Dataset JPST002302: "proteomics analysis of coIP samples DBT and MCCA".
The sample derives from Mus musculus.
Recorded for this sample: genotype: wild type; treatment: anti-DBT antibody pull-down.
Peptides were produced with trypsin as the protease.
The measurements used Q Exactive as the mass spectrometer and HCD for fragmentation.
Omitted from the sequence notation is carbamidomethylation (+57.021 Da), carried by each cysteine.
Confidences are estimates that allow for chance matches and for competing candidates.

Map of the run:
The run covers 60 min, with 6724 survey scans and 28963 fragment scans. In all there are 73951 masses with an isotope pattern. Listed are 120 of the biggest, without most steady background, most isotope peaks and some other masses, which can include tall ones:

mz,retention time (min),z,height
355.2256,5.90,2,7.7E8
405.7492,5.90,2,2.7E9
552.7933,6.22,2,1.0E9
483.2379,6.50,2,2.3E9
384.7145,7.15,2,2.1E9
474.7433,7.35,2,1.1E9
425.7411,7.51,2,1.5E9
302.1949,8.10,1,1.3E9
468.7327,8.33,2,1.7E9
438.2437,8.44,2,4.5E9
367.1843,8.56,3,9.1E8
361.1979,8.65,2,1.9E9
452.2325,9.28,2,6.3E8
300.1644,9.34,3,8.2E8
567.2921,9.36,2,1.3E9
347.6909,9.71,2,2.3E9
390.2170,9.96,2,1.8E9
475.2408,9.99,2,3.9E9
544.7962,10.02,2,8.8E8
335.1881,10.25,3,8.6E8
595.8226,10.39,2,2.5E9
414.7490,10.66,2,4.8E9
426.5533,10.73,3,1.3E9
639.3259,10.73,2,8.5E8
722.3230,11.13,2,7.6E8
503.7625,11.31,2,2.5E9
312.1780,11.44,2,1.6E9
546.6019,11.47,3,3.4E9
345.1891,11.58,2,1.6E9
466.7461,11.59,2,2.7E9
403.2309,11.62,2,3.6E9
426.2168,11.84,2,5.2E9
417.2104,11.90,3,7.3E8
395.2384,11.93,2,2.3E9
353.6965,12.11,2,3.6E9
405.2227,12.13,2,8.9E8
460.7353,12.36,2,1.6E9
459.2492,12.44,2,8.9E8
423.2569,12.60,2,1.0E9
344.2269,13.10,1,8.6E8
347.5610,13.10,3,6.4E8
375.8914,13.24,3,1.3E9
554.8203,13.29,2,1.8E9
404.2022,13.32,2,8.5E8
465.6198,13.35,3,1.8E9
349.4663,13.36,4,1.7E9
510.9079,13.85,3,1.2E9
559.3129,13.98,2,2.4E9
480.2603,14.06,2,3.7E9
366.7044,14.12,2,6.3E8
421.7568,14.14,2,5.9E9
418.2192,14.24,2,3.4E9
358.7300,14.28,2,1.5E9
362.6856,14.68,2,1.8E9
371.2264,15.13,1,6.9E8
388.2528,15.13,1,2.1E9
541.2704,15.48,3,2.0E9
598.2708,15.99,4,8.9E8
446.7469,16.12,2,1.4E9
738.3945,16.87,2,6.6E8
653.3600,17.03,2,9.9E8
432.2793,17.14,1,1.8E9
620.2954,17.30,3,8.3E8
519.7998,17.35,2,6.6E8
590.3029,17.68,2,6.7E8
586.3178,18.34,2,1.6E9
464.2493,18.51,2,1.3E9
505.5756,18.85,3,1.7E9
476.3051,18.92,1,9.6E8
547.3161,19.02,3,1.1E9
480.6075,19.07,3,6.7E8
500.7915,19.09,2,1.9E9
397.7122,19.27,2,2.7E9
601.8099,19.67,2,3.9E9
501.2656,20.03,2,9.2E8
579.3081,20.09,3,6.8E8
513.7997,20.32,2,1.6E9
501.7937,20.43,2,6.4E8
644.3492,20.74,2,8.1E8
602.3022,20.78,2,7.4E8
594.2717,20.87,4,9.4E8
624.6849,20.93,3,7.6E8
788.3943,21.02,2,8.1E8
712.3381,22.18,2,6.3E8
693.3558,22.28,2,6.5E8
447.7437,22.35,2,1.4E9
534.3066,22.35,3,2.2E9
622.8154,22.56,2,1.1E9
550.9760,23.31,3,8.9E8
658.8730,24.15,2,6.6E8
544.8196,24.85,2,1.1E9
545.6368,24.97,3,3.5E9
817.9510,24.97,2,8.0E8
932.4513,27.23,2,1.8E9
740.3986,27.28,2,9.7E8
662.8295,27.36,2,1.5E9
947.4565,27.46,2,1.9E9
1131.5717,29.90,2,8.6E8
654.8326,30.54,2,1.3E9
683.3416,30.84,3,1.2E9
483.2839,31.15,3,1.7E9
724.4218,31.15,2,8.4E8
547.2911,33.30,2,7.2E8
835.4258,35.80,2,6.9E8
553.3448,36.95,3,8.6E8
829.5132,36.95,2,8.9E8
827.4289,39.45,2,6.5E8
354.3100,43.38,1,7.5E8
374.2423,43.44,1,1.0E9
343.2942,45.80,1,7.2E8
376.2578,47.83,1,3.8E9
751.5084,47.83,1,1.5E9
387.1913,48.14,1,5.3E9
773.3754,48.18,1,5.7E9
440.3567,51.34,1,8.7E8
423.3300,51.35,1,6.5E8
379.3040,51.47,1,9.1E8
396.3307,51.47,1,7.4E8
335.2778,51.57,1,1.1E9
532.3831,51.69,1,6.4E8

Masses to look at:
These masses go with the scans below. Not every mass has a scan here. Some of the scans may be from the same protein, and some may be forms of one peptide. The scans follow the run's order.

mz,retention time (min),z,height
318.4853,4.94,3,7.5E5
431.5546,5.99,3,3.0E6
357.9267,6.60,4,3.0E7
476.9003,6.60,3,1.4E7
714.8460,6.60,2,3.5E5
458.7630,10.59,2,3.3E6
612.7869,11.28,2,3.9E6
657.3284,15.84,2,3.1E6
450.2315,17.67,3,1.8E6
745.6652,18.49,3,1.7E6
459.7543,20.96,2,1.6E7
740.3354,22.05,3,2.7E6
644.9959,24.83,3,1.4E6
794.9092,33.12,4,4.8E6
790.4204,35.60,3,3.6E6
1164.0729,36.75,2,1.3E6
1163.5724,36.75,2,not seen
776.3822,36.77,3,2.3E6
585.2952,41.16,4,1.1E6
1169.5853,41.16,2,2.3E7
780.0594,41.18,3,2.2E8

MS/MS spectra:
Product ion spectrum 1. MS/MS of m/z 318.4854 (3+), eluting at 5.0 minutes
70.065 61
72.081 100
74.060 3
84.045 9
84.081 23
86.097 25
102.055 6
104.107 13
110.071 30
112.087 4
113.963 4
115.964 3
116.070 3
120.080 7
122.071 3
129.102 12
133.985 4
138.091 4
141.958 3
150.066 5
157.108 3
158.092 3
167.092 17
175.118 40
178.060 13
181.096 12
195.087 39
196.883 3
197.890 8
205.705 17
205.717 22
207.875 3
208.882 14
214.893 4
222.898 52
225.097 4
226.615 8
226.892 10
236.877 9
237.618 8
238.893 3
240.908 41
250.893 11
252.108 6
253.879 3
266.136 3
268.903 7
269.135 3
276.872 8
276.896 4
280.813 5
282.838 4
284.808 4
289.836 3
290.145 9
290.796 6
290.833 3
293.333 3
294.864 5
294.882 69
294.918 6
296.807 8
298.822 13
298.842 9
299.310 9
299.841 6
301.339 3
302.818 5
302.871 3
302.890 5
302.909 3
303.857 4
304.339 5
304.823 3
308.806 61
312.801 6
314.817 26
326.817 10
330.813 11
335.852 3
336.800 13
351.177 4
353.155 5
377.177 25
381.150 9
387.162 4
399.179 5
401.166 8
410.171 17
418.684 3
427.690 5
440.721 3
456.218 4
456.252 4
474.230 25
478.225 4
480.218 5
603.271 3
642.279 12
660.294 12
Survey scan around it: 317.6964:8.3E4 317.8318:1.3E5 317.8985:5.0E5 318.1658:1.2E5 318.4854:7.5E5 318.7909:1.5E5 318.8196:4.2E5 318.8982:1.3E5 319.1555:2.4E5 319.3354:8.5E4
Possible peptides:
1. VGHGEPSDR, 0.99
Explained peaks: imm(P) at 70.065; imm(V) at 72.081; imm(E-H2O) at 84.045; imm(E) at 102.055; imm(H) at 110.071; imm(R-NH3) at 112.087; a2 at 129.102; y1-H2O at 157.108; y1-NH3 at 158.092; y1 at 175.118; y4 2+ at 237.618; GHG internal at 252.108; y2 at 290.145; b4 at 351.177; y3 at 377.177; GHGE internal at 381.150; y7 2+ at 399.179; y8-H2O 2+ at 418.684; y8 2+ at 427.690; y4-H2O at 456.218; y4 at 474.230; b5 at 480.218; y5 at 603.271; y6-H2O at 642.279; y6 at 660.294

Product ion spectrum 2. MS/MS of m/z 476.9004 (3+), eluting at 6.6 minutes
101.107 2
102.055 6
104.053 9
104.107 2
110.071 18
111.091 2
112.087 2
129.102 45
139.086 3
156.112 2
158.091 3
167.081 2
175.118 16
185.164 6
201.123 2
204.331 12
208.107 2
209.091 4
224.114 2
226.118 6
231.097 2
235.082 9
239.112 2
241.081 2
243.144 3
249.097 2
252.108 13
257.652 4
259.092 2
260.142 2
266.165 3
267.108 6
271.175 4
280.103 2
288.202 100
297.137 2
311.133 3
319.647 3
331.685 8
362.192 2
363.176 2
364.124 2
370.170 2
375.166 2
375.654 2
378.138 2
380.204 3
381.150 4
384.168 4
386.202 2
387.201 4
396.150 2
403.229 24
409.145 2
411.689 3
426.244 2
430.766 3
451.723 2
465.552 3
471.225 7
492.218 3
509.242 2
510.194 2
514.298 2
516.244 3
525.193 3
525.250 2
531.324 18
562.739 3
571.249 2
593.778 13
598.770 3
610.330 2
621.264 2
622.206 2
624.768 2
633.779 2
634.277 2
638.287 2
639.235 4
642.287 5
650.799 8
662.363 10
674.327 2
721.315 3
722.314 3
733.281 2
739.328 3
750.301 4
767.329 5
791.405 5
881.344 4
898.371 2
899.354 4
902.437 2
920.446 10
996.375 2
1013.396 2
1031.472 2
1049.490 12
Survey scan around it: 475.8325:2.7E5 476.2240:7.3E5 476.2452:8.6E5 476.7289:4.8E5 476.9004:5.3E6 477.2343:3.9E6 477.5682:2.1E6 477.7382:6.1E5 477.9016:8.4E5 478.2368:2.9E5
Possible peptides:
1. KNHEEEMKDLR, 0.99
Explained peaks: a1 at 101.107; imm(E) at 102.055; imm(M) at 104.053; imm(H) at 110.071; imm(R-NH3) at 112.087; y1-NH3 at 158.091; y1 at 175.118; NH-CO internal at 224.114; b2-NH3 at 226.118; EE-CO internal at 231.097; HE-CO internal at 239.112; EE-H2O internal at 241.081; b2 at 243.144; HE-H2O internal at 249.097; NH internal at 252.108; y4-NH3 2+ at 257.652; EE internal at 259.092; MK internal at 260.142; y4 2+ at 266.165; HE internal at 267.108; y2-NH3 at 271.175; y2 at 288.202; b5-NH3 2+ at 311.133; b5 2+ at 319.647; y5 2+ at 331.685; b3-H2O at 362.192; b3-NH3 at 363.176; b6-H2O 2+ at 375.166; b6-NH3 2+ at 375.654; HEE-H2O internal at 378.138; b3 at 380.204; NHE internal at 381.150; b6 2+ at 384.168; y3-NH3 at 386.202; y6-H2O 2+ at 387.201; HEE internal at 396.150; y3 at 403.229; y7-H2O 2+ at 451.723; p-NH3 3+ at 471.225; b4-NH3 at 492.218; b4 at 509.242; NHEE internal at 510.194; y4-NH3 at 514.298; y8-H2O 2+ at 516.244; HEEE internal at 525.193; y8 2+ at 525.250; y4 at 531.324; b9-NH3 2+ at 562.739; b9 2+ at 571.249; y9 2+ at 593.778; b5-NH3 at 621.264; b5 at 638.287; y10-NH3 2+ at 642.287; y10 2+ at 650.799; y5 at 662.363; b6-NH3 at 750.301; b6 at 767.329; y6 at 791.405; b7-NH3 at 881.344; b7 at 898.371; y7-H2O at 902.437; y7 at 920.446; y8-H2O at 1031.472; y8 at 1049.490

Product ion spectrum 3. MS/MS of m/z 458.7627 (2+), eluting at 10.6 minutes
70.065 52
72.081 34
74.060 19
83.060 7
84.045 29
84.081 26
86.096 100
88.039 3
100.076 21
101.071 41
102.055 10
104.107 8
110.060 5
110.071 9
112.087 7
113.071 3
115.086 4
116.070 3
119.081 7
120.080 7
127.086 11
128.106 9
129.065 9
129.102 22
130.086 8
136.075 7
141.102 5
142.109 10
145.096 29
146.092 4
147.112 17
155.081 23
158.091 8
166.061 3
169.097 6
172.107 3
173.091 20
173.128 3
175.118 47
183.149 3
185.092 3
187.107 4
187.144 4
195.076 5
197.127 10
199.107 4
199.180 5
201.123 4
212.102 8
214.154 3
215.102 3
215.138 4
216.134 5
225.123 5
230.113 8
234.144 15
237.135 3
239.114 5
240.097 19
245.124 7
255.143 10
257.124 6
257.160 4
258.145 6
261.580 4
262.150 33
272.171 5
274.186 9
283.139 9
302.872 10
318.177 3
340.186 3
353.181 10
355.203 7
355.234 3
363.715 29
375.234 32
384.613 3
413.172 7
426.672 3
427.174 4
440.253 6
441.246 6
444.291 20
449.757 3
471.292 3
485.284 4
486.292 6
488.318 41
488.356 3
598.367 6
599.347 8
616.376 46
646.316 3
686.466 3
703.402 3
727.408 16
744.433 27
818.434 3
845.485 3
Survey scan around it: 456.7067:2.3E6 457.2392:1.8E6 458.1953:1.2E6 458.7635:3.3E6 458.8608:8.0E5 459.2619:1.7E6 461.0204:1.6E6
Possible peptides:
1. ATQQLLSR, 0.99
Explained peaks: imm(T) at 74.060; imm(Q-NH3) at 84.045; imm(L/I) at 86.096; imm(Q) at 101.071; imm(R-NH3) at 112.087; a2 at 145.096; b2-H2O at 155.081; y1-NH3 at 158.091; b2 at 173.091; LS-CO internal at 173.128; y1 at 175.118; LS internal at 201.123; TQ-H2O internal at 212.102; TQ internal at 230.113; y2-NH3 at 245.124; QQ internal at 257.124; y2 at 262.150; b3-H2O at 283.139; QLL internal at 355.234; y6-H2O 2+ at 363.715; y3 at 375.234; p-H2O 2+ at 449.757; y4-NH3 at 471.292; y4 at 488.318; y5-H2O at 598.367; y5-NH3 at 599.347; y5 at 616.376; y6-NH3 at 727.408; y6 at 744.433; y7 at 845.485

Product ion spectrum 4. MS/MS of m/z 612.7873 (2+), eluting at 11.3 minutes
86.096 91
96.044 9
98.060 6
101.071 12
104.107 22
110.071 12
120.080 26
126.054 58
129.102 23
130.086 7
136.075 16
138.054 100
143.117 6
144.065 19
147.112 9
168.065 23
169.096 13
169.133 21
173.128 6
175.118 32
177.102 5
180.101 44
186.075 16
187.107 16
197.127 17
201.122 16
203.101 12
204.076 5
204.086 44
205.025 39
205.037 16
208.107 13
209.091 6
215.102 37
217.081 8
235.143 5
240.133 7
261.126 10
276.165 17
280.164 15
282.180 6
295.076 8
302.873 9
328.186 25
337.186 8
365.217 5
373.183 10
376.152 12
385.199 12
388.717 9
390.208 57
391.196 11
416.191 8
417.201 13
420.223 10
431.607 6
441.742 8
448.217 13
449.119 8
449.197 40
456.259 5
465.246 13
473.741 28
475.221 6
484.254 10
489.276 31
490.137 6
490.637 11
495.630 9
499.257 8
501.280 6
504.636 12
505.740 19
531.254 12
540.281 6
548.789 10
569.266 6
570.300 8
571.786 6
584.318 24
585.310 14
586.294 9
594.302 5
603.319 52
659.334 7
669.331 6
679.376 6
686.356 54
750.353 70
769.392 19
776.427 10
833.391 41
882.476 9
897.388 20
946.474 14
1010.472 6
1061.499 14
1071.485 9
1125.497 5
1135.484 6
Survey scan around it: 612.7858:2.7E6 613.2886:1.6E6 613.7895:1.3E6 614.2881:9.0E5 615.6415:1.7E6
Possible peptides:
1. VDLM[+15.9949]M[+15.9949]NVNTR, 0.99
Explained peaks: imm(L/I) at 86.096; y1 at 175.118; a2 at 187.107; b2 at 215.102; y2 at 276.165; b3 at 328.186; y3-NH3 at 373.183; DLM[+15.9949] internal at 376.152; y3 at 390.208; y7-CH4SO 2+ at 417.201; y7 2+ at 449.197; y8-CH4SO 2+ at 473.741; b4 at 475.221; y4 at 489.276; y8 2+ at 505.740; y5-H2O at 585.310; y5-NH3 at 586.294; y5 at 603.319; y6-CH4SO at 686.356; y6 at 750.353; y7-CH4SO at 833.391; y7 at 897.388; y8-CH4SO at 946.474; y8 at 1010.472; y9-CH4SO at 1061.499; y9 at 1125.497

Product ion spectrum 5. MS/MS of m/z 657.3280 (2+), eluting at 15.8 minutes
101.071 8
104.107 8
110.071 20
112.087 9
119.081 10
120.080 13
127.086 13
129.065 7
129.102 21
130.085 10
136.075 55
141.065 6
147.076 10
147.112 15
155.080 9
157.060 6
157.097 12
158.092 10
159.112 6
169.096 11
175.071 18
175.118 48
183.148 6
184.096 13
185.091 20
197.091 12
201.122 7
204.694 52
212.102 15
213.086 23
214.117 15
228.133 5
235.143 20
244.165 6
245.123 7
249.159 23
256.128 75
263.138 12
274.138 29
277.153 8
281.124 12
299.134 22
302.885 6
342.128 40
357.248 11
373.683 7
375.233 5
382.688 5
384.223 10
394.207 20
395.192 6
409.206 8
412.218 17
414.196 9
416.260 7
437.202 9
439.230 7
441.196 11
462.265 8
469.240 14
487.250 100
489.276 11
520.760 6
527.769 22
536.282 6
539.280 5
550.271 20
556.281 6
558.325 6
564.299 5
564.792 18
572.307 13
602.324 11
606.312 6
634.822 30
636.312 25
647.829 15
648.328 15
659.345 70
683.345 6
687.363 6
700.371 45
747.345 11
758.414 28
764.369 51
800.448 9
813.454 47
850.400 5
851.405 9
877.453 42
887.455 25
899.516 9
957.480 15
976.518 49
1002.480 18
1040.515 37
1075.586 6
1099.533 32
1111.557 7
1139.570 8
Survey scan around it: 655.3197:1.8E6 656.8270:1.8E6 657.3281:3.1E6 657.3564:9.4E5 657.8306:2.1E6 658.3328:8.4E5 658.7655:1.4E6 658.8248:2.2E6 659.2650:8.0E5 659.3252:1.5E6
Possible peptides:
1. SSVYLQM[+15.9949]NSLR, 0.99
Explained peaks: imm(Q) at 101.071; imm(R-NH3) at 112.087; imm(Y) at 136.075; a2 at 147.076; b2-H2O at 157.060; y1-NH3 at 158.092; b2 at 175.071; y1 at 175.118; b3-H2O at 256.128; b3 at 274.138; y6-H2O 2+ at 373.683; y3 at 375.233; y6 2+ at 382.688; a4 at 409.206; b4 at 437.202; y7 2+ at 439.230; y4 at 489.276; y8 2+ at 520.760; y5 at 636.312; p-H2O 2+ at 648.328; y6-CH4SO at 700.371; y6-NH3 at 747.345; y6 at 764.369; y7-CH4SO at 813.454; y7 at 877.453; y8-CH4SO at 976.518; y8 at 1040.515; y9-CH4SO at 1075.586

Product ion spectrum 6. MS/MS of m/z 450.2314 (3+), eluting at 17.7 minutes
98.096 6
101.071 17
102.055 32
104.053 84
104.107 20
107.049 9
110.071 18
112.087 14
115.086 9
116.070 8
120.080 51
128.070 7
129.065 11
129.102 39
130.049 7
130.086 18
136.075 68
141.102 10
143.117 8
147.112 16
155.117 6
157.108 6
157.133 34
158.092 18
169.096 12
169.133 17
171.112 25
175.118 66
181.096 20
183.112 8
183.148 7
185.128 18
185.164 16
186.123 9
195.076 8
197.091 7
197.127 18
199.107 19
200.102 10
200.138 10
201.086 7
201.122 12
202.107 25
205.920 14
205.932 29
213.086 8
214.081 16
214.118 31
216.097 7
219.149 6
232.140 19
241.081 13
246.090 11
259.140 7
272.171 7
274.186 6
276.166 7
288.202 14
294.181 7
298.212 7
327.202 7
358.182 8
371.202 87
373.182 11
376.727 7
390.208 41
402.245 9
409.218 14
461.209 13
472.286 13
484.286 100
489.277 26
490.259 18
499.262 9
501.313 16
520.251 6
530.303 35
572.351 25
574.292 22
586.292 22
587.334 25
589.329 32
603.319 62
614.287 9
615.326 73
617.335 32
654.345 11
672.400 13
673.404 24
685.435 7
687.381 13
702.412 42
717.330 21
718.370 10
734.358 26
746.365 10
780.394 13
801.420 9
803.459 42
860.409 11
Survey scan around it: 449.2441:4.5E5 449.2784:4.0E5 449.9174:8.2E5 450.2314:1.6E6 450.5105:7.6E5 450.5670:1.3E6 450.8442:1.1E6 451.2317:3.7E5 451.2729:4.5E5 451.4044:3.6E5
Compared with scan 4, this peptide measures about 124.11 Da heavier. Shared peaks include scan 4's y1, y2, y3, y4 and y5.
Possible peptides:
1. RVDLMMNVNTR, 0.99
Explained peaks: imm(M) at 104.053; imm(R-NH3) at 112.087; b2-NH3 2+ at 120.080; y1-H2O at 157.108; y1-NH3 at 158.092; y1 at 175.118; y2-NH3 at 259.140; y2 at 276.166; b3 at 371.202; y3-NH3 at 373.182; y3 at 390.208; b4 at 484.286; y4 at 489.277; y5-NH3 at 586.292; a5 at 587.334; y5 at 603.319; b5 at 615.326; y6-NH3 at 717.330; a6 at 718.370; y6 at 734.358; b6 at 746.365; b7 at 860.409

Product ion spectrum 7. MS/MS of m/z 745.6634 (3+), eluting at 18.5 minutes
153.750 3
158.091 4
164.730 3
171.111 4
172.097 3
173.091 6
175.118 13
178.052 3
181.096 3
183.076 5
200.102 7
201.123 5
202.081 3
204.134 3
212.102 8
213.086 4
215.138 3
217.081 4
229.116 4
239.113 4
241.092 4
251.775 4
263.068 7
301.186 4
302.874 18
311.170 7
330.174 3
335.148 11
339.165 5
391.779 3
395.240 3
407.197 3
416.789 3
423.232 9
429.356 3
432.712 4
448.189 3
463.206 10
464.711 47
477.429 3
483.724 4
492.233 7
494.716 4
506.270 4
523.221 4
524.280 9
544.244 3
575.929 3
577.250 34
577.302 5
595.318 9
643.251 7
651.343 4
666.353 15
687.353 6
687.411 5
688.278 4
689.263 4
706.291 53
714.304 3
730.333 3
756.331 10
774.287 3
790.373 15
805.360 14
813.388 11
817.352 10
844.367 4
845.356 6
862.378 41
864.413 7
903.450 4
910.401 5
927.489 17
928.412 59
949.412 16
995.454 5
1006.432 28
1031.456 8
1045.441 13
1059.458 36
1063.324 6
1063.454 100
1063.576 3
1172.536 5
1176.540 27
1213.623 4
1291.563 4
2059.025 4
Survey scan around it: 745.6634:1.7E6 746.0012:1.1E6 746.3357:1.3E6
Possible peptides:
1. TAIHTAAM[+15.9949]DMLGGSGVENQCR, 0.90
Explained peaks: y1-NH3 at 158.091; LG internal at 171.111; b2 at 173.091; y1 at 175.118; VE-CO internal at 201.123; GGS internal at 202.081; VE internal at 229.116; HT internal at 239.113; M[+15.9949]D internal at 263.068; y2 at 335.148; a4 at 395.240; b8 2+ at 407.197; b4 at 423.232; y3 at 463.206; b9 2+ at 464.711; y9-H2O 2+ at 494.716; b5-H2O at 506.270; y10-H2O 2+ at 523.221; b5 at 524.280; y4 at 577.250; b6-H2O at 577.302; b6 at 595.318; b7 at 666.353; y5-H2O at 688.278; y5-NH3 at 689.263; y5 at 706.291; y6 at 805.360; b8 at 813.388; y7-H2O at 844.367; y7-NH3 at 845.356; y7 at 862.378; b9-CH4SO at 864.413; b9-H2O at 910.401; b9 at 928.412; y8 at 949.412; b10-CH4SO at 995.454; y9 at 1006.432; a10 at 1031.456; y10-H2O at 1045.441; b10 at 1059.458; y10 at 1063.454; b11 at 1172.536; y11 at 1176.540

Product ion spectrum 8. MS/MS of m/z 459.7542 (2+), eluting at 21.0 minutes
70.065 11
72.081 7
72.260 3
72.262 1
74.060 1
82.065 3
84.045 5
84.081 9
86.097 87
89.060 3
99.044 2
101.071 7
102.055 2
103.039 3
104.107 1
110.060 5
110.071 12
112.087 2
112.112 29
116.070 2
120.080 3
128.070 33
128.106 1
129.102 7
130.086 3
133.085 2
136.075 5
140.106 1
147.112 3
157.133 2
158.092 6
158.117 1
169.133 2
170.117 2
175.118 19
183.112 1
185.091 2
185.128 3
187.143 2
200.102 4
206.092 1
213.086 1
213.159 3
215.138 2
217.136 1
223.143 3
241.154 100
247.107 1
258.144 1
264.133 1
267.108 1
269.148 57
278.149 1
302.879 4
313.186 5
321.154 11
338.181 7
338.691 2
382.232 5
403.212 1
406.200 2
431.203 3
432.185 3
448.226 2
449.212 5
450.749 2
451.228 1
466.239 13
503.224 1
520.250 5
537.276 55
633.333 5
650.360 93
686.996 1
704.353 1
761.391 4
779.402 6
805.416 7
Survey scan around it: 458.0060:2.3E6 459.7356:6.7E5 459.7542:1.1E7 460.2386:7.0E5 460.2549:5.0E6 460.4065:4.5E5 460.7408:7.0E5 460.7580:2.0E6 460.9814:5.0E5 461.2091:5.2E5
Possible peptides:
1. [+26.0157]-LELAQYR, 0.85
Explained peaks: imm(E-H2O) at 84.045; imm(L/I) at 86.097; imm(Q) at 101.071; imm(E) at 102.055; imm(R-NH3) at 112.087; a1 at 112.112; imm(Y) at 136.075; b1 at 140.106; LA-CO internal at 157.133; y1-NH3 at 158.092; y1 at 175.118; LA internal at 185.128; AQ internal at 200.102; a2 at 241.154; b2 at 269.148; LAQ internal at 313.186; y2-NH3 at 321.154; y2 at 338.181; b3 at 382.232; y3-H2O at 448.226; y3-NH3 at 449.212; p-H2O 2+ at 450.749; y3 at 466.239; y4-NH3 at 520.250; y4 at 537.276; y5-NH3 at 633.333; y5 at 650.360; y6-H2O at 761.391; y6 at 779.402

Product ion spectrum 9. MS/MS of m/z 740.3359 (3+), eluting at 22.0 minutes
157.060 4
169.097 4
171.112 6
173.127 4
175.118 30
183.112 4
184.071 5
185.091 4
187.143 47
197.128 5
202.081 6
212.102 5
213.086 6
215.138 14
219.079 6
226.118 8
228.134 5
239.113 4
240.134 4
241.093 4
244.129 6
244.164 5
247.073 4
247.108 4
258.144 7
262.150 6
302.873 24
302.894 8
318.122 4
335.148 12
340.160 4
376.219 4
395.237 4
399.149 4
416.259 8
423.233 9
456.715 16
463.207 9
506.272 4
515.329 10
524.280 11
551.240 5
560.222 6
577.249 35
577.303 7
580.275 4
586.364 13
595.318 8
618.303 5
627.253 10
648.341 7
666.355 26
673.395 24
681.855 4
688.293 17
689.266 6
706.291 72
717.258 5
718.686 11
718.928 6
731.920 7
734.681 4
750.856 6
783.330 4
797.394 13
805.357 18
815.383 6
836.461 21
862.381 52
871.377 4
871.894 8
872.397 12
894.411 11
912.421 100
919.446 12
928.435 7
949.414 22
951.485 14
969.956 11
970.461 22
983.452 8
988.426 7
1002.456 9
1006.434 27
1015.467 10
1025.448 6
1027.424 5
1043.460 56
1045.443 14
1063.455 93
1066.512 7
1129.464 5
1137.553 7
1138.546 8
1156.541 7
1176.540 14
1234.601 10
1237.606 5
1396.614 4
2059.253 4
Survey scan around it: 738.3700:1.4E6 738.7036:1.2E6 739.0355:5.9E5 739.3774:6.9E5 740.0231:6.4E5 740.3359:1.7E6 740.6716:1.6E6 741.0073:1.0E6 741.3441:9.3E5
Against scan 7, this peptide measures about 15.98 Da lighter. The peaks in common include that scan's y4, y5, y6, y7, y8, y9, y10 and y11. Moved by the same mass, divided by the ion's charge: scan 7's b8 to 797.394, b9 to 912.421, b9 2+ to 456.715, b10 to 1043.460, b11 to 1156.541.
Possible peptides:
1. TAIHTAAMDMLGGSGVENQCR, 0.95
Explained peaks: LG internal at 171.112; y1 at 175.118; GGS-H2O internal at 184.071; GGS internal at 202.081; MD-CO internal at 219.079; TAA-H2O internal at 226.118; LGG internal at 228.134; HT internal at 239.113; TAA internal at 244.129; MD internal at 247.073; y2-NH3 at 318.122; y2 at 335.148; a4 at 395.237; b4 at 423.233; b9 2+ at 456.715; y3 at 463.207; b5-H2O at 506.272; b5 at 524.280; y4-NH3 at 560.222; y4 at 577.249; b6-H2O at 577.303; b6 at 595.318; b7-H2O at 648.341; b7 at 666.355; y5-NH3 at 689.266; y5 at 706.291; b8 at 797.394; y6 at 805.357; y7 at 862.381; b9-H2O at 894.411; b9 at 912.421; y8 at 949.414; y9-H2O at 988.426; y9 at 1006.434; a10 at 1015.467; b10-H2O at 1025.448; b10 at 1043.460; y10-H2O at 1045.443; y10 at 1063.455; b11 at 1156.541; y11 at 1176.540

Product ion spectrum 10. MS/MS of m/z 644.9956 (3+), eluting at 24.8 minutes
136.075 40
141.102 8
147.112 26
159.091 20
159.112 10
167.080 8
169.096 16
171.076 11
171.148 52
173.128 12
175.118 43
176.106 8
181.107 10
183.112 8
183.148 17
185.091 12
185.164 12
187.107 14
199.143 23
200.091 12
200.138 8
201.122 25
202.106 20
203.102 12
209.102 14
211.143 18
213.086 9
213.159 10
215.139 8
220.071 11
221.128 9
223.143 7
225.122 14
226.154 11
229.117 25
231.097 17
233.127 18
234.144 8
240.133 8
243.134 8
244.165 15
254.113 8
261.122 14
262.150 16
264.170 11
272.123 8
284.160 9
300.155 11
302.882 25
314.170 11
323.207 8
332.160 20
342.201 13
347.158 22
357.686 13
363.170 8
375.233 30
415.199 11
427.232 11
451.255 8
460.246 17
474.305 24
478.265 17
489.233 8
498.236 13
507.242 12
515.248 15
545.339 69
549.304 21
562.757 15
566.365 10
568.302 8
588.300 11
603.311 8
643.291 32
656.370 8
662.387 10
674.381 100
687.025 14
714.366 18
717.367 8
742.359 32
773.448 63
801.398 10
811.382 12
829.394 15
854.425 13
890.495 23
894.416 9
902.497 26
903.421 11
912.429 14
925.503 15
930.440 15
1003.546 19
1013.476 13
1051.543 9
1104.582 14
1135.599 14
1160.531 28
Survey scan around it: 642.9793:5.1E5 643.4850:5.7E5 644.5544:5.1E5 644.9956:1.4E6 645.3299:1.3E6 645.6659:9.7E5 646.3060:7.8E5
Possible peptides:
1. WRGENVSTTEVEAVLSR, 0.99
Explained peaks: imm(W) at 159.091; y1 at 175.118; y2 at 262.150; y5-H2O 2+ at 264.170; VEA internal at 300.155; b6-NH3 2+ at 363.170; y3 at 375.233; b7 2+ at 415.199; y4 at 474.305; b9-H2O 2+ at 507.242; y5 at 545.339; b5 at 643.291; y6-H2O at 656.370; y6 at 674.381; a6 at 714.366; b6 at 742.359; y7 at 773.448; a7 at 801.398; b7-H2O at 811.382; b7 at 829.394; y8 at 902.497; b8-H2O at 912.429; b8 at 930.440; y9 at 1003.546; b9-H2O at 1013.476; y10 at 1104.582; b10 at 1160.531

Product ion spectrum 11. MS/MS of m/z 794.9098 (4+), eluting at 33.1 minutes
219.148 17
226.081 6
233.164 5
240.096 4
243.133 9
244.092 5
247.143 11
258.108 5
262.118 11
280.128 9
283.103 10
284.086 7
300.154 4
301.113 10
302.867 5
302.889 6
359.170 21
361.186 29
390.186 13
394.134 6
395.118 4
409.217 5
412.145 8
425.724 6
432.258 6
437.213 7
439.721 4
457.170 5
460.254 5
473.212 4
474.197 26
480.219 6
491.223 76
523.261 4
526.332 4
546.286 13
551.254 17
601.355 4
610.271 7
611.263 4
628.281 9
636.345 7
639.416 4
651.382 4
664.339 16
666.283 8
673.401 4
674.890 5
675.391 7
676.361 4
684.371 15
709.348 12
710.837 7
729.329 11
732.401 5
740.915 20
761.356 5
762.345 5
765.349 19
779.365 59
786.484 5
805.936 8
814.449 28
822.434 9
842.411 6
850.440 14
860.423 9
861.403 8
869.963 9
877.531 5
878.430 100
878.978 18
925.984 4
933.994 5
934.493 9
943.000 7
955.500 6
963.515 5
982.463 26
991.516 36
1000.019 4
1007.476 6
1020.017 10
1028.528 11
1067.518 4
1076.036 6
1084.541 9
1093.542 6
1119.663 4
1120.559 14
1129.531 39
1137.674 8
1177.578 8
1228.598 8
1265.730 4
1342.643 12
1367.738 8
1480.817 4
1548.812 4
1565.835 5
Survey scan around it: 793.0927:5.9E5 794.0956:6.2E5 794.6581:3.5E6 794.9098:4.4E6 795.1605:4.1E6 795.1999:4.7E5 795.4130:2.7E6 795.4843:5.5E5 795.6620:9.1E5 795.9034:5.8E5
Possible peptides:
1. LGEHNIN[+0.9840]VLEGNEQ[+0.9840]FIDAANIVKHPKFK, 0.45
2. LGEHNIN[+0.9840]VLEGNEQFIDAAN[+0.9840]IVKHPKFK, 0.40
Explained peaks for the first candidate: DAA internal at 258.108; EGN-H2O internal at 283.103; b3 at 300.154; EGN internal at 301.113; b7 2+ at 390.186; a4 at 409.217; b4 at 437.213; b8 2+ at 439.721; HNIN[+0.9840] internal at 480.219; a5 at 523.261; b5 at 551.254; a6 at 636.345; b6 at 664.339; y12-H2O 2+ at 675.391; b13 2+ at 710.837; b7-H2O at 761.356; b7-NH3 at 762.345; b7 at 779.365; a8 at 850.440; b8-H2O at 860.423; b8-NH3 at 861.403; b8 at 878.430; b9 at 991.516; b10 at 1120.559; b11 at 1177.578

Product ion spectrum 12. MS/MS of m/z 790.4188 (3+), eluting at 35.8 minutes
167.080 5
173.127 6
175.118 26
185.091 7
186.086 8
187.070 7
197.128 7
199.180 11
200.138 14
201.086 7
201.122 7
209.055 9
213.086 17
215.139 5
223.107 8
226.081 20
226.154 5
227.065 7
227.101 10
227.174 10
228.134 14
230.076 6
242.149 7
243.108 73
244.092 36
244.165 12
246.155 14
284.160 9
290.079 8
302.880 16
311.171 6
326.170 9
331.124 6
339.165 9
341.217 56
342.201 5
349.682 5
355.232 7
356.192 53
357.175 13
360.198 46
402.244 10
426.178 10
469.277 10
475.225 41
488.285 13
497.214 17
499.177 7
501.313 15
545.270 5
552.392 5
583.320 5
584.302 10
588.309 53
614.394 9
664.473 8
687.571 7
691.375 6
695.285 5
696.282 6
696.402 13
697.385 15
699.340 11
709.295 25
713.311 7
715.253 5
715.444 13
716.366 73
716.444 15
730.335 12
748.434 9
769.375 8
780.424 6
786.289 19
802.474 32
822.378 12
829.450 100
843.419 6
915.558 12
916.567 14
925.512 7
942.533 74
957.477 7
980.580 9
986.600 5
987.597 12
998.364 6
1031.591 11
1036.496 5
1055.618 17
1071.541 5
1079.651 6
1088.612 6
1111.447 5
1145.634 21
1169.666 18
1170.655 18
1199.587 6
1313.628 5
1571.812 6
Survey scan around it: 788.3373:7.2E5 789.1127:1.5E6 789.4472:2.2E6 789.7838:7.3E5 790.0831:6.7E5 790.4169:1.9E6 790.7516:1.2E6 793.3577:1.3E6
Possible peptides:
1. NQILN[+0.9840]LTTDNANILLQIDNAR selected as M+1, 0.45
2. NQILNLTTDN[+0.9840]ANILLQIDNAR selected as M+1, 0.45
Explained peaks for the first candidate: y1 at 175.118; NA internal at 186.086; LT-H2O internal at 197.128; IL-CO internal at 199.180; NI-CO internal at 200.138; LT internal at 215.139; b2-NH3 at 226.081; IL internal at 227.174; NI internal at 228.134; DN internal at 230.076; QI internal at 242.149; b2 at 243.108; y2 at 246.155; TDN internal at 331.124; b3-NH3 at 339.165; NIL internal at 341.217; ILN[+0.9840] internal at 342.201; y6-H2O 2+ at 349.682; QIL internal at 355.232; b3 at 356.192; QID internal at 357.175; y3 at 360.198; b4 at 469.277; y4 at 475.225; b5 at 584.302; y5 at 588.309; b6 at 697.385; y6-NH3 at 699.340; y6 at 716.366; b7-H2O at 780.424; y7 at 829.450; y8-NH3 at 925.512; y8 at 942.533; y9 at 1055.618; y10 at 1169.666; b11 at 1199.587; b12 at 1313.628

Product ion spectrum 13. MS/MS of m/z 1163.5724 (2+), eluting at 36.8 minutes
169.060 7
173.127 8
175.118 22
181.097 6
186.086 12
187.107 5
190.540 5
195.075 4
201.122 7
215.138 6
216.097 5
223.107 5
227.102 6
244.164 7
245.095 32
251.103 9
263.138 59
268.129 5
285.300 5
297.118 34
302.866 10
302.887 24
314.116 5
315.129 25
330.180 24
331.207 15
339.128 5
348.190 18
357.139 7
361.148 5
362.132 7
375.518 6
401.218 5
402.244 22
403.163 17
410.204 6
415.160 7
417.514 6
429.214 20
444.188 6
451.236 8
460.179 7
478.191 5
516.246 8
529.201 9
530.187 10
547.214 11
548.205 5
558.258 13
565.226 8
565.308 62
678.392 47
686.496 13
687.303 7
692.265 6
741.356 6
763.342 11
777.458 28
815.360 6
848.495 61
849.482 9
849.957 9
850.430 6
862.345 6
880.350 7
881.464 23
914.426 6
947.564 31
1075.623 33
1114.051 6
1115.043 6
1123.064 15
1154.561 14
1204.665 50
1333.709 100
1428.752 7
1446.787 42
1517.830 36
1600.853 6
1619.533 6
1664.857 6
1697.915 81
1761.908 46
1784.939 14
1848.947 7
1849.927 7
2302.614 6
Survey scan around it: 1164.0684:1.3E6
Possible peptides:
1. QGQ[+0.9840]YSPM[+15.9949]AIEEQVAVIYAGVR, 0.55
2. Q[+0.9840]GQYSPM[+15.9949]AIEEQVAVIYAGVR, 0.40
Explained peaks for the first candidate: b2-NH3 at 169.060; y1 at 175.118; b2 at 186.086; YS-CO internal at 223.107; PM[+15.9949] internal at 245.095; YS internal at 251.103; b3-H2O at 297.118; b3 at 315.129; y3 at 331.207; IYA internal at 348.190; y4 at 402.244; SPM[+15.9949]A internal at 403.163; PM[+15.9949]AI internal at 429.214; b4-H2O at 460.179; b4 at 478.191; b5-H2O at 547.214; PM[+15.9949]AIE internal at 558.258; b5 at 565.226; y5 at 565.308; y6 at 678.392; PM[+15.9949]AIEE internal at 687.303; y7 at 777.458; y8 at 848.495; b8-H2O at 862.345; b8 at 880.350; y16 2+ at 881.464; y9 at 947.564; y10 at 1075.623; p-H2O 2+ at 1154.561; y11 at 1204.665; y12 at 1333.709; y13 at 1446.787; y14 at 1517.830; y15-CH4SO at 1600.853; y15 at 1664.857; y16-CH4SO at 1697.915; y16 at 1761.908; y17-CH4SO at 1784.939; y17 at 1848.947

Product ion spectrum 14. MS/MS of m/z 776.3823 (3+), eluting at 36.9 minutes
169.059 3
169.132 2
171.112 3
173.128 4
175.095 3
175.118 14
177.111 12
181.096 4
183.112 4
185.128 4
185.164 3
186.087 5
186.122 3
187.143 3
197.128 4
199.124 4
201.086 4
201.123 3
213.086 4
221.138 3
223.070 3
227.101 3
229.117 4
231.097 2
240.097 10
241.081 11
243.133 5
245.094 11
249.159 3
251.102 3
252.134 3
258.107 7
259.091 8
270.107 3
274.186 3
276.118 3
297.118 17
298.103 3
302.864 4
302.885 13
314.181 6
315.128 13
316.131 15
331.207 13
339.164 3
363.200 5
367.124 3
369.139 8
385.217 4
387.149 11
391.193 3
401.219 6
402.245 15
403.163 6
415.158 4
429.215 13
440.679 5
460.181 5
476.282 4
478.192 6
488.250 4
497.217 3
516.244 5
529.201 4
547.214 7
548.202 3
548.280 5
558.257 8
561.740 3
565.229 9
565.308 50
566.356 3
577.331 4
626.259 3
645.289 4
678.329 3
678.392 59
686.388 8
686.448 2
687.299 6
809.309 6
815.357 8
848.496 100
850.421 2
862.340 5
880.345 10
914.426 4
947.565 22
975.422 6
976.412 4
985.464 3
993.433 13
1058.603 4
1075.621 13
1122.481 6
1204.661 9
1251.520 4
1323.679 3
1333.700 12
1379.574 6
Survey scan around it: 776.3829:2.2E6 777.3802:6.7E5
Possible peptides:
1. QGQ[+0.9840]YSPM[+15.9949]AIEEQVAVIYAGVR selected as M+1, 0.90
Explained peaks: b2-NH3 at 169.059; VA internal at 171.112; y1 at 175.118; AI internal at 185.128; b2 at 186.087; EE-CO internal at 231.097; EQ-H2O internal at 240.097; EE-H2O internal at 241.081; IE internal at 243.133; PM[+15.9949] internal at 245.094; YS internal at 251.102; EQ internal at 258.107; EE internal at 259.091; y2 at 274.186; b3-H2O at 297.118; b3-NH3 at 298.103; y3-NH3 at 314.181; b3 at 315.128; PM[+15.9949]A internal at 316.131; y3 at 331.207; EEQ-H2O internal at 369.139; y4-NH3 at 385.217; EEQ internal at 387.149; YAGV internal at 391.193; y4 at 402.245; SPM[+15.9949]A internal at 403.163; PM[+15.9949]AI internal at 429.215; b4-H2O at 460.181; b4 at 478.192; b5-H2O at 547.214; b5-NH3 at 548.202; y5-NH3 at 548.280; PM[+15.9949]AIE internal at 558.257; b5 at 565.229; y5 at 565.308; y6 at 678.392; PM[+15.9949]AIEE internal at 687.299; b7 at 809.309; y8 at 848.496; b8-H2O at 862.340; b8 at 880.345; y9 at 947.565; b9-H2O at 975.422; b9-NH3 at 976.412; b9 at 993.433; y10-NH3 at 1058.603; y10 at 1075.621; b10 at 1122.481; y11 at 1204.661; b11 at 1251.520; y12 at 1333.700; b12 at 1379.574

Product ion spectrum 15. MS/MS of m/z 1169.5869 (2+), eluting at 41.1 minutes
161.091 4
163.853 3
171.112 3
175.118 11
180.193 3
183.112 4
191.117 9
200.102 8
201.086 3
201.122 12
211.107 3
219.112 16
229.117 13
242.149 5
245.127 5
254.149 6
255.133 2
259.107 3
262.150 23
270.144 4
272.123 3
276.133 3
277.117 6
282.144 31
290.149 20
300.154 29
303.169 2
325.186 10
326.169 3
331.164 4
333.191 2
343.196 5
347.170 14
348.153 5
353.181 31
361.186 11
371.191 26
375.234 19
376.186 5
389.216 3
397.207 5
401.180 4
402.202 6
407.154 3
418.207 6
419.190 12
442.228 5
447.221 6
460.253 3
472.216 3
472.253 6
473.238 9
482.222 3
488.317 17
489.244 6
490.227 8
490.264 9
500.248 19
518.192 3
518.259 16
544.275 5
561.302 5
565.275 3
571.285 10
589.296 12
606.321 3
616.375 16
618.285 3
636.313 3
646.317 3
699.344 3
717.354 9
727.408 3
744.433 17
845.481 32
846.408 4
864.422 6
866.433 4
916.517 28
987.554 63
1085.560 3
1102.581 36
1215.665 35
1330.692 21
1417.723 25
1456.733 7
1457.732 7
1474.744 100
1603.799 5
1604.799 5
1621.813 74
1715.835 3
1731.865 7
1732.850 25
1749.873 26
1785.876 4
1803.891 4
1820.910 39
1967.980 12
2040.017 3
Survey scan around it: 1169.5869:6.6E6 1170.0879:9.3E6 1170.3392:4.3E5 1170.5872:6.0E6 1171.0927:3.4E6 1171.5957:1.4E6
Against scan 3, this peptide measures about 1421.65 Da heavier. Shared peaks include scan 3's y1, y2, y3, y4, y5, y6 and y7.
Possible peptides:
1. EVAAFAQFGSDLDAATQQLLSR, 0.99
Explained peaks: VA internal at 171.112; y1 at 175.118; AF-CO internal at 191.117; AQ internal at 200.102; a2 at 201.122; b2-H2O at 211.107; AF internal at 219.112; b2 at 229.117; QL internal at 242.149; y2-NH3 at 245.127; y2 at 262.150; QF internal at 276.133; b3-H2O at 282.144; AAF internal at 290.149; b3 at 300.154; a4 at 343.196; FAQ internal at 347.170; b4-H2O at 353.181; AAFA internal at 361.186; b4 at 371.191; y3 at 375.234; VAAF internal at 389.216; FGSD internal at 407.154; AFAQ internal at 418.207; y4 at 488.317; a5 at 490.264; b5-H2O at 500.248; b5 at 518.259; a6 at 561.302; b6-H2O at 571.285; b6 at 589.296; y5 at 616.375; b7-H2O at 699.344; b7 at 717.354; y6-NH3 at 727.408; y6 at 744.433; y7 at 845.481; b8-H2O at 846.408; b8 at 864.422; y16-H2O 2+ at 866.433; y8 at 916.517; y9 at 987.554; y10-NH3 at 1085.560; y10 at 1102.581; y11 at 1215.665; y12 at 1330.692; y13 at 1417.723; y14-H2O at 1456.733; y14-H2O M+1 at 1457.732; y14 at 1474.744; y15-H2O at 1603.799; y15-NH3 at 1604.799; y15 at 1621.813; y16-H2O at 1731.865; y16-NH3 at 1732.850; y16 at 1749.873; y17-NH3 at 1803.891; y17 at 1820.910; y18 at 1967.980

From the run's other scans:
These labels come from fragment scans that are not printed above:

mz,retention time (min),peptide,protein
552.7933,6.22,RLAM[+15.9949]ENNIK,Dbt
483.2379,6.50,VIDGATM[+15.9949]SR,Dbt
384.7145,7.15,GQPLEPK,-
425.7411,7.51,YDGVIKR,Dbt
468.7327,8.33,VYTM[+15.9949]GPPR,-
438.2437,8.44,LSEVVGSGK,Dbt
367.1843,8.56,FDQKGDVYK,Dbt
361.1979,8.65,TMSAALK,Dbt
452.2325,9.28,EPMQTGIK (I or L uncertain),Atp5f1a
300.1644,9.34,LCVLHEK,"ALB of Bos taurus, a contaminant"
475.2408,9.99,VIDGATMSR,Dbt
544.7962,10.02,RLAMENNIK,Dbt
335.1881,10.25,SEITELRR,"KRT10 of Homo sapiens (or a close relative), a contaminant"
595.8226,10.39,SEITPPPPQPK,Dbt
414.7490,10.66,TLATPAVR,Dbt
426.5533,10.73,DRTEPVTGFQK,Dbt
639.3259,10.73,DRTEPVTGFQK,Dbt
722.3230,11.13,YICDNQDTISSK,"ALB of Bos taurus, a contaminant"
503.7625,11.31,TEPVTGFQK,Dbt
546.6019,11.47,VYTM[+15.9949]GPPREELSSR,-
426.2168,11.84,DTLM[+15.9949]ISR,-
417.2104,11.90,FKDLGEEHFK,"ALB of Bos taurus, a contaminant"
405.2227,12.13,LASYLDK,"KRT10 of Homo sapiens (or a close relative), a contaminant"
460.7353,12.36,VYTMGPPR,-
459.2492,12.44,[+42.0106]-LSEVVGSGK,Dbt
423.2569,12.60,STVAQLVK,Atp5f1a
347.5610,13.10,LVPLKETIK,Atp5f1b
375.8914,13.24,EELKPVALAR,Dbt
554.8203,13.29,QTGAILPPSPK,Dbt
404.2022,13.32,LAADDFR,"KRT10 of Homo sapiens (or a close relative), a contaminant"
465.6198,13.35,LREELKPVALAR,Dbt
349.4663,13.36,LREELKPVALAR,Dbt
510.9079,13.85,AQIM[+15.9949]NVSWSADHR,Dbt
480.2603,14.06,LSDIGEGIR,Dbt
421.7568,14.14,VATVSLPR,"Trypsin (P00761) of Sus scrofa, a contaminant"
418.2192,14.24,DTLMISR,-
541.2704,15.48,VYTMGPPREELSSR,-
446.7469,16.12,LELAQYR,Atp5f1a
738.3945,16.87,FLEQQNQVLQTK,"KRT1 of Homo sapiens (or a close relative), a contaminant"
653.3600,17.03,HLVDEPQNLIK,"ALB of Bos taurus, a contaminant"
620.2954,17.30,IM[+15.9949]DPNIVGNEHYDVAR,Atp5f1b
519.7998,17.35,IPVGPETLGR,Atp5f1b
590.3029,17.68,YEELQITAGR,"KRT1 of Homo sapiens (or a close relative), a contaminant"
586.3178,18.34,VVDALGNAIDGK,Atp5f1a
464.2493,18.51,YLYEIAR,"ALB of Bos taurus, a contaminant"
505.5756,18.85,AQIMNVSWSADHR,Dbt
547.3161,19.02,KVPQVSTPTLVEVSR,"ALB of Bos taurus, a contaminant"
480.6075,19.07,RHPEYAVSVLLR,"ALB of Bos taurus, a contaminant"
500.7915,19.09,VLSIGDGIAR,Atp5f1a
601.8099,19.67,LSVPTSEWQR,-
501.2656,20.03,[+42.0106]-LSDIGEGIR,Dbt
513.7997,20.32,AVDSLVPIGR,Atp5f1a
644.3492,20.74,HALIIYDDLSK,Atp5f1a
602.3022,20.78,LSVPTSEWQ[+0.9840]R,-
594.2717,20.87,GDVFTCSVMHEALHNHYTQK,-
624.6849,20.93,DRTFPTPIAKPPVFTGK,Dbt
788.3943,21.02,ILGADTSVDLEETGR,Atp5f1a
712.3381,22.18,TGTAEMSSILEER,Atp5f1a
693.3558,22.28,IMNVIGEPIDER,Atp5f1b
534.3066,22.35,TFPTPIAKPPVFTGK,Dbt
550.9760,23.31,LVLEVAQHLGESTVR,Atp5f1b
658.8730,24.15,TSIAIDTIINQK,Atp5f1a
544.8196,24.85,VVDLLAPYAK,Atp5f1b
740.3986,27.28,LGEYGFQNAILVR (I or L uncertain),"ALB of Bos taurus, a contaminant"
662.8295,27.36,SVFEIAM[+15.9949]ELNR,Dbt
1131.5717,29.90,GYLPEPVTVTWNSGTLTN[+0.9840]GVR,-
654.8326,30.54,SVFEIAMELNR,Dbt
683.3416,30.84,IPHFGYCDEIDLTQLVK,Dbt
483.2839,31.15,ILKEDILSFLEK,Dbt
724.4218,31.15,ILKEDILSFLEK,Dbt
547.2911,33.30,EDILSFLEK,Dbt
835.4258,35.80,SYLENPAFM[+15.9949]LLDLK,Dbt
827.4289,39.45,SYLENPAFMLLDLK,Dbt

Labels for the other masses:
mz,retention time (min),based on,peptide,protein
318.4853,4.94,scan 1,VGHGEPSDR,Hsdl2
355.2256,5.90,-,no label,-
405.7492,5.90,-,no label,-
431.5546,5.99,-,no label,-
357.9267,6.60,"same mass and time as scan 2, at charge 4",KNHEEEMKDLR,"KRT10 of Homo sapiens (or a close relative), a contaminant"
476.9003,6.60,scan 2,KNHEEEMKDLR,"KRT10 of Homo sapiens (or a close relative), a contaminant"
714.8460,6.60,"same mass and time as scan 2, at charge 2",KNHEEEMKDLR,"KRT10 of Homo sapiens (or a close relative), a contaminant"
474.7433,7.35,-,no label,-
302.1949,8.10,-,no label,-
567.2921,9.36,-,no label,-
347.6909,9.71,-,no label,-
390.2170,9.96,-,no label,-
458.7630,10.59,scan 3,ATQQLLSR,Atp5f1a
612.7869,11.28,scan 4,VDLM[+15.9949]M[+15.9949]NVNTR,Hsdl2
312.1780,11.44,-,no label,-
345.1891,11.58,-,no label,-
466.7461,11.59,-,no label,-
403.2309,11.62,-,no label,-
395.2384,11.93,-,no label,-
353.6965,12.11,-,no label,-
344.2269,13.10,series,"probably an ethoxylated polymer, one of a series with steps of C2H4O",-
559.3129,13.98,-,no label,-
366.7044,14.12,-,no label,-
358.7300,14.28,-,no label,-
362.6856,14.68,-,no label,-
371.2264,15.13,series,"probably an ethoxylated polymer, one of a series with steps of C2H4O",-
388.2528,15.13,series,"probably an ethoxylated polymer, one of a series with steps of C2H4O",-
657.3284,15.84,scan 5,SSVYLQM[+15.9949]NSLR,Ighv6-6
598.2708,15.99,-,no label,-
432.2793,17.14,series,"probably an ethoxylated polymer, one of a series with steps of C2H4O",-
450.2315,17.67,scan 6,RVDLMMNVNTR,Hsdl2
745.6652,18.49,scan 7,TAIHTAAM[+15.9949]DMLGGSGVENQCR,Hsdl2
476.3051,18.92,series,"probably an ethoxylated polymer, one of a series with steps of C2H4O",-
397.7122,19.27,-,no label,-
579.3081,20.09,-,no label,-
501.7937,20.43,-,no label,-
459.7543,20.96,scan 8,[+26.0157]-LELAQYR,Atp5f1a
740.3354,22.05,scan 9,TAIHTAAMDMLGGSGVENQCR,Hsdl2
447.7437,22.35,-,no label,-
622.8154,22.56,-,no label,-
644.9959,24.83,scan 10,WRGENVSTTEVEAVLSR,Slc27a1
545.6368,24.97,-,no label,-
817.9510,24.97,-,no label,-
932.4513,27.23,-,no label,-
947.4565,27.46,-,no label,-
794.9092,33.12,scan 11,LGEHNIN[+0.9840]VLEGNEQ[+0.9840]FIDAANIVKHPKFK (site uncertain),a variant or close relative of Try10
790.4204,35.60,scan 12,NQILN[+0.9840]LTTDNANILLQIDNAR selected as M+1 (uncertain),"KRT10 of Homo sapiens (or a close relative), a contaminant"
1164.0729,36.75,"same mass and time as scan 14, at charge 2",QGQ[+0.9840]YSPM[+15.9949]AIEEQVAVIYAGVR selected as M+1,Atp5f1a
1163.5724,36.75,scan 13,QGQ[+0.9840]YSPM[+15.9949]AIEEQVAVIYAGVR (site uncertain),Atp5f1a
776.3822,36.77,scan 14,QGQ[+0.9840]YSPM[+15.9949]AIEEQVAVIYAGVR selected as M+1,Atp5f1a
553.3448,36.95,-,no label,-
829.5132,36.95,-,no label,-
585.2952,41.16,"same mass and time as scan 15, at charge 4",EVAAFAQFGSDLDAATQQLLSR,Atp5f1a
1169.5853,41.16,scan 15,EVAAFAQFGSDLDAATQQLLSR,Atp5f1a
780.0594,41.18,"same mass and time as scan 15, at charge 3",EVAAFAQFGSDLDAATQQLLSR,Atp5f1a
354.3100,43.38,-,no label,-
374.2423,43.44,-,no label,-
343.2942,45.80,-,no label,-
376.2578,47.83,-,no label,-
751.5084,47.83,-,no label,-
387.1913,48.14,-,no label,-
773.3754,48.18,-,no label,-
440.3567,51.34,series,"probably an ethoxylated polymer, one of a series with steps of C2H4O",-
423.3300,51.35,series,"probably an ethoxylated polymer, one of a series with steps of C2H4O",-
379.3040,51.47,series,"probably an ethoxylated polymer, one of a series with steps of C2H4O",-
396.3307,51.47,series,"probably an ethoxylated polymer, one of a series with steps of C2H4O",-
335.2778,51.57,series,"probably an ethoxylated polymer, one of a series with steps of C2H4O",-
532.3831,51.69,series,"probably an ethoxylated polymer, one of a series with steps of C2H4O",-

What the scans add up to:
- Scans 1, 4, 6, 7 and 9: 4 peptides of Hydroxysteroid dehydrogenase-like protein 2 (Hsdl2, Q2TPA8). These scans cover residues 117-127, 199-219 and 428-436 of its 490 residues.
- Scans 2 and 12: 2 peptides of Keratin, type I cytoskeletal 10 (KRT10, P13645, Homo sapiens), a common contaminant. These scans cover residues 208-228 and 285-295 of its 584 residues.
- Scans 3, 8, 13, 14 and 15: 4 peptides of ATP synthase F(1) complex subunit alpha, mitochondrial (Atp5f1a, Q03265). These scans cover residues 435-463 and 473-493 of its 553 residues.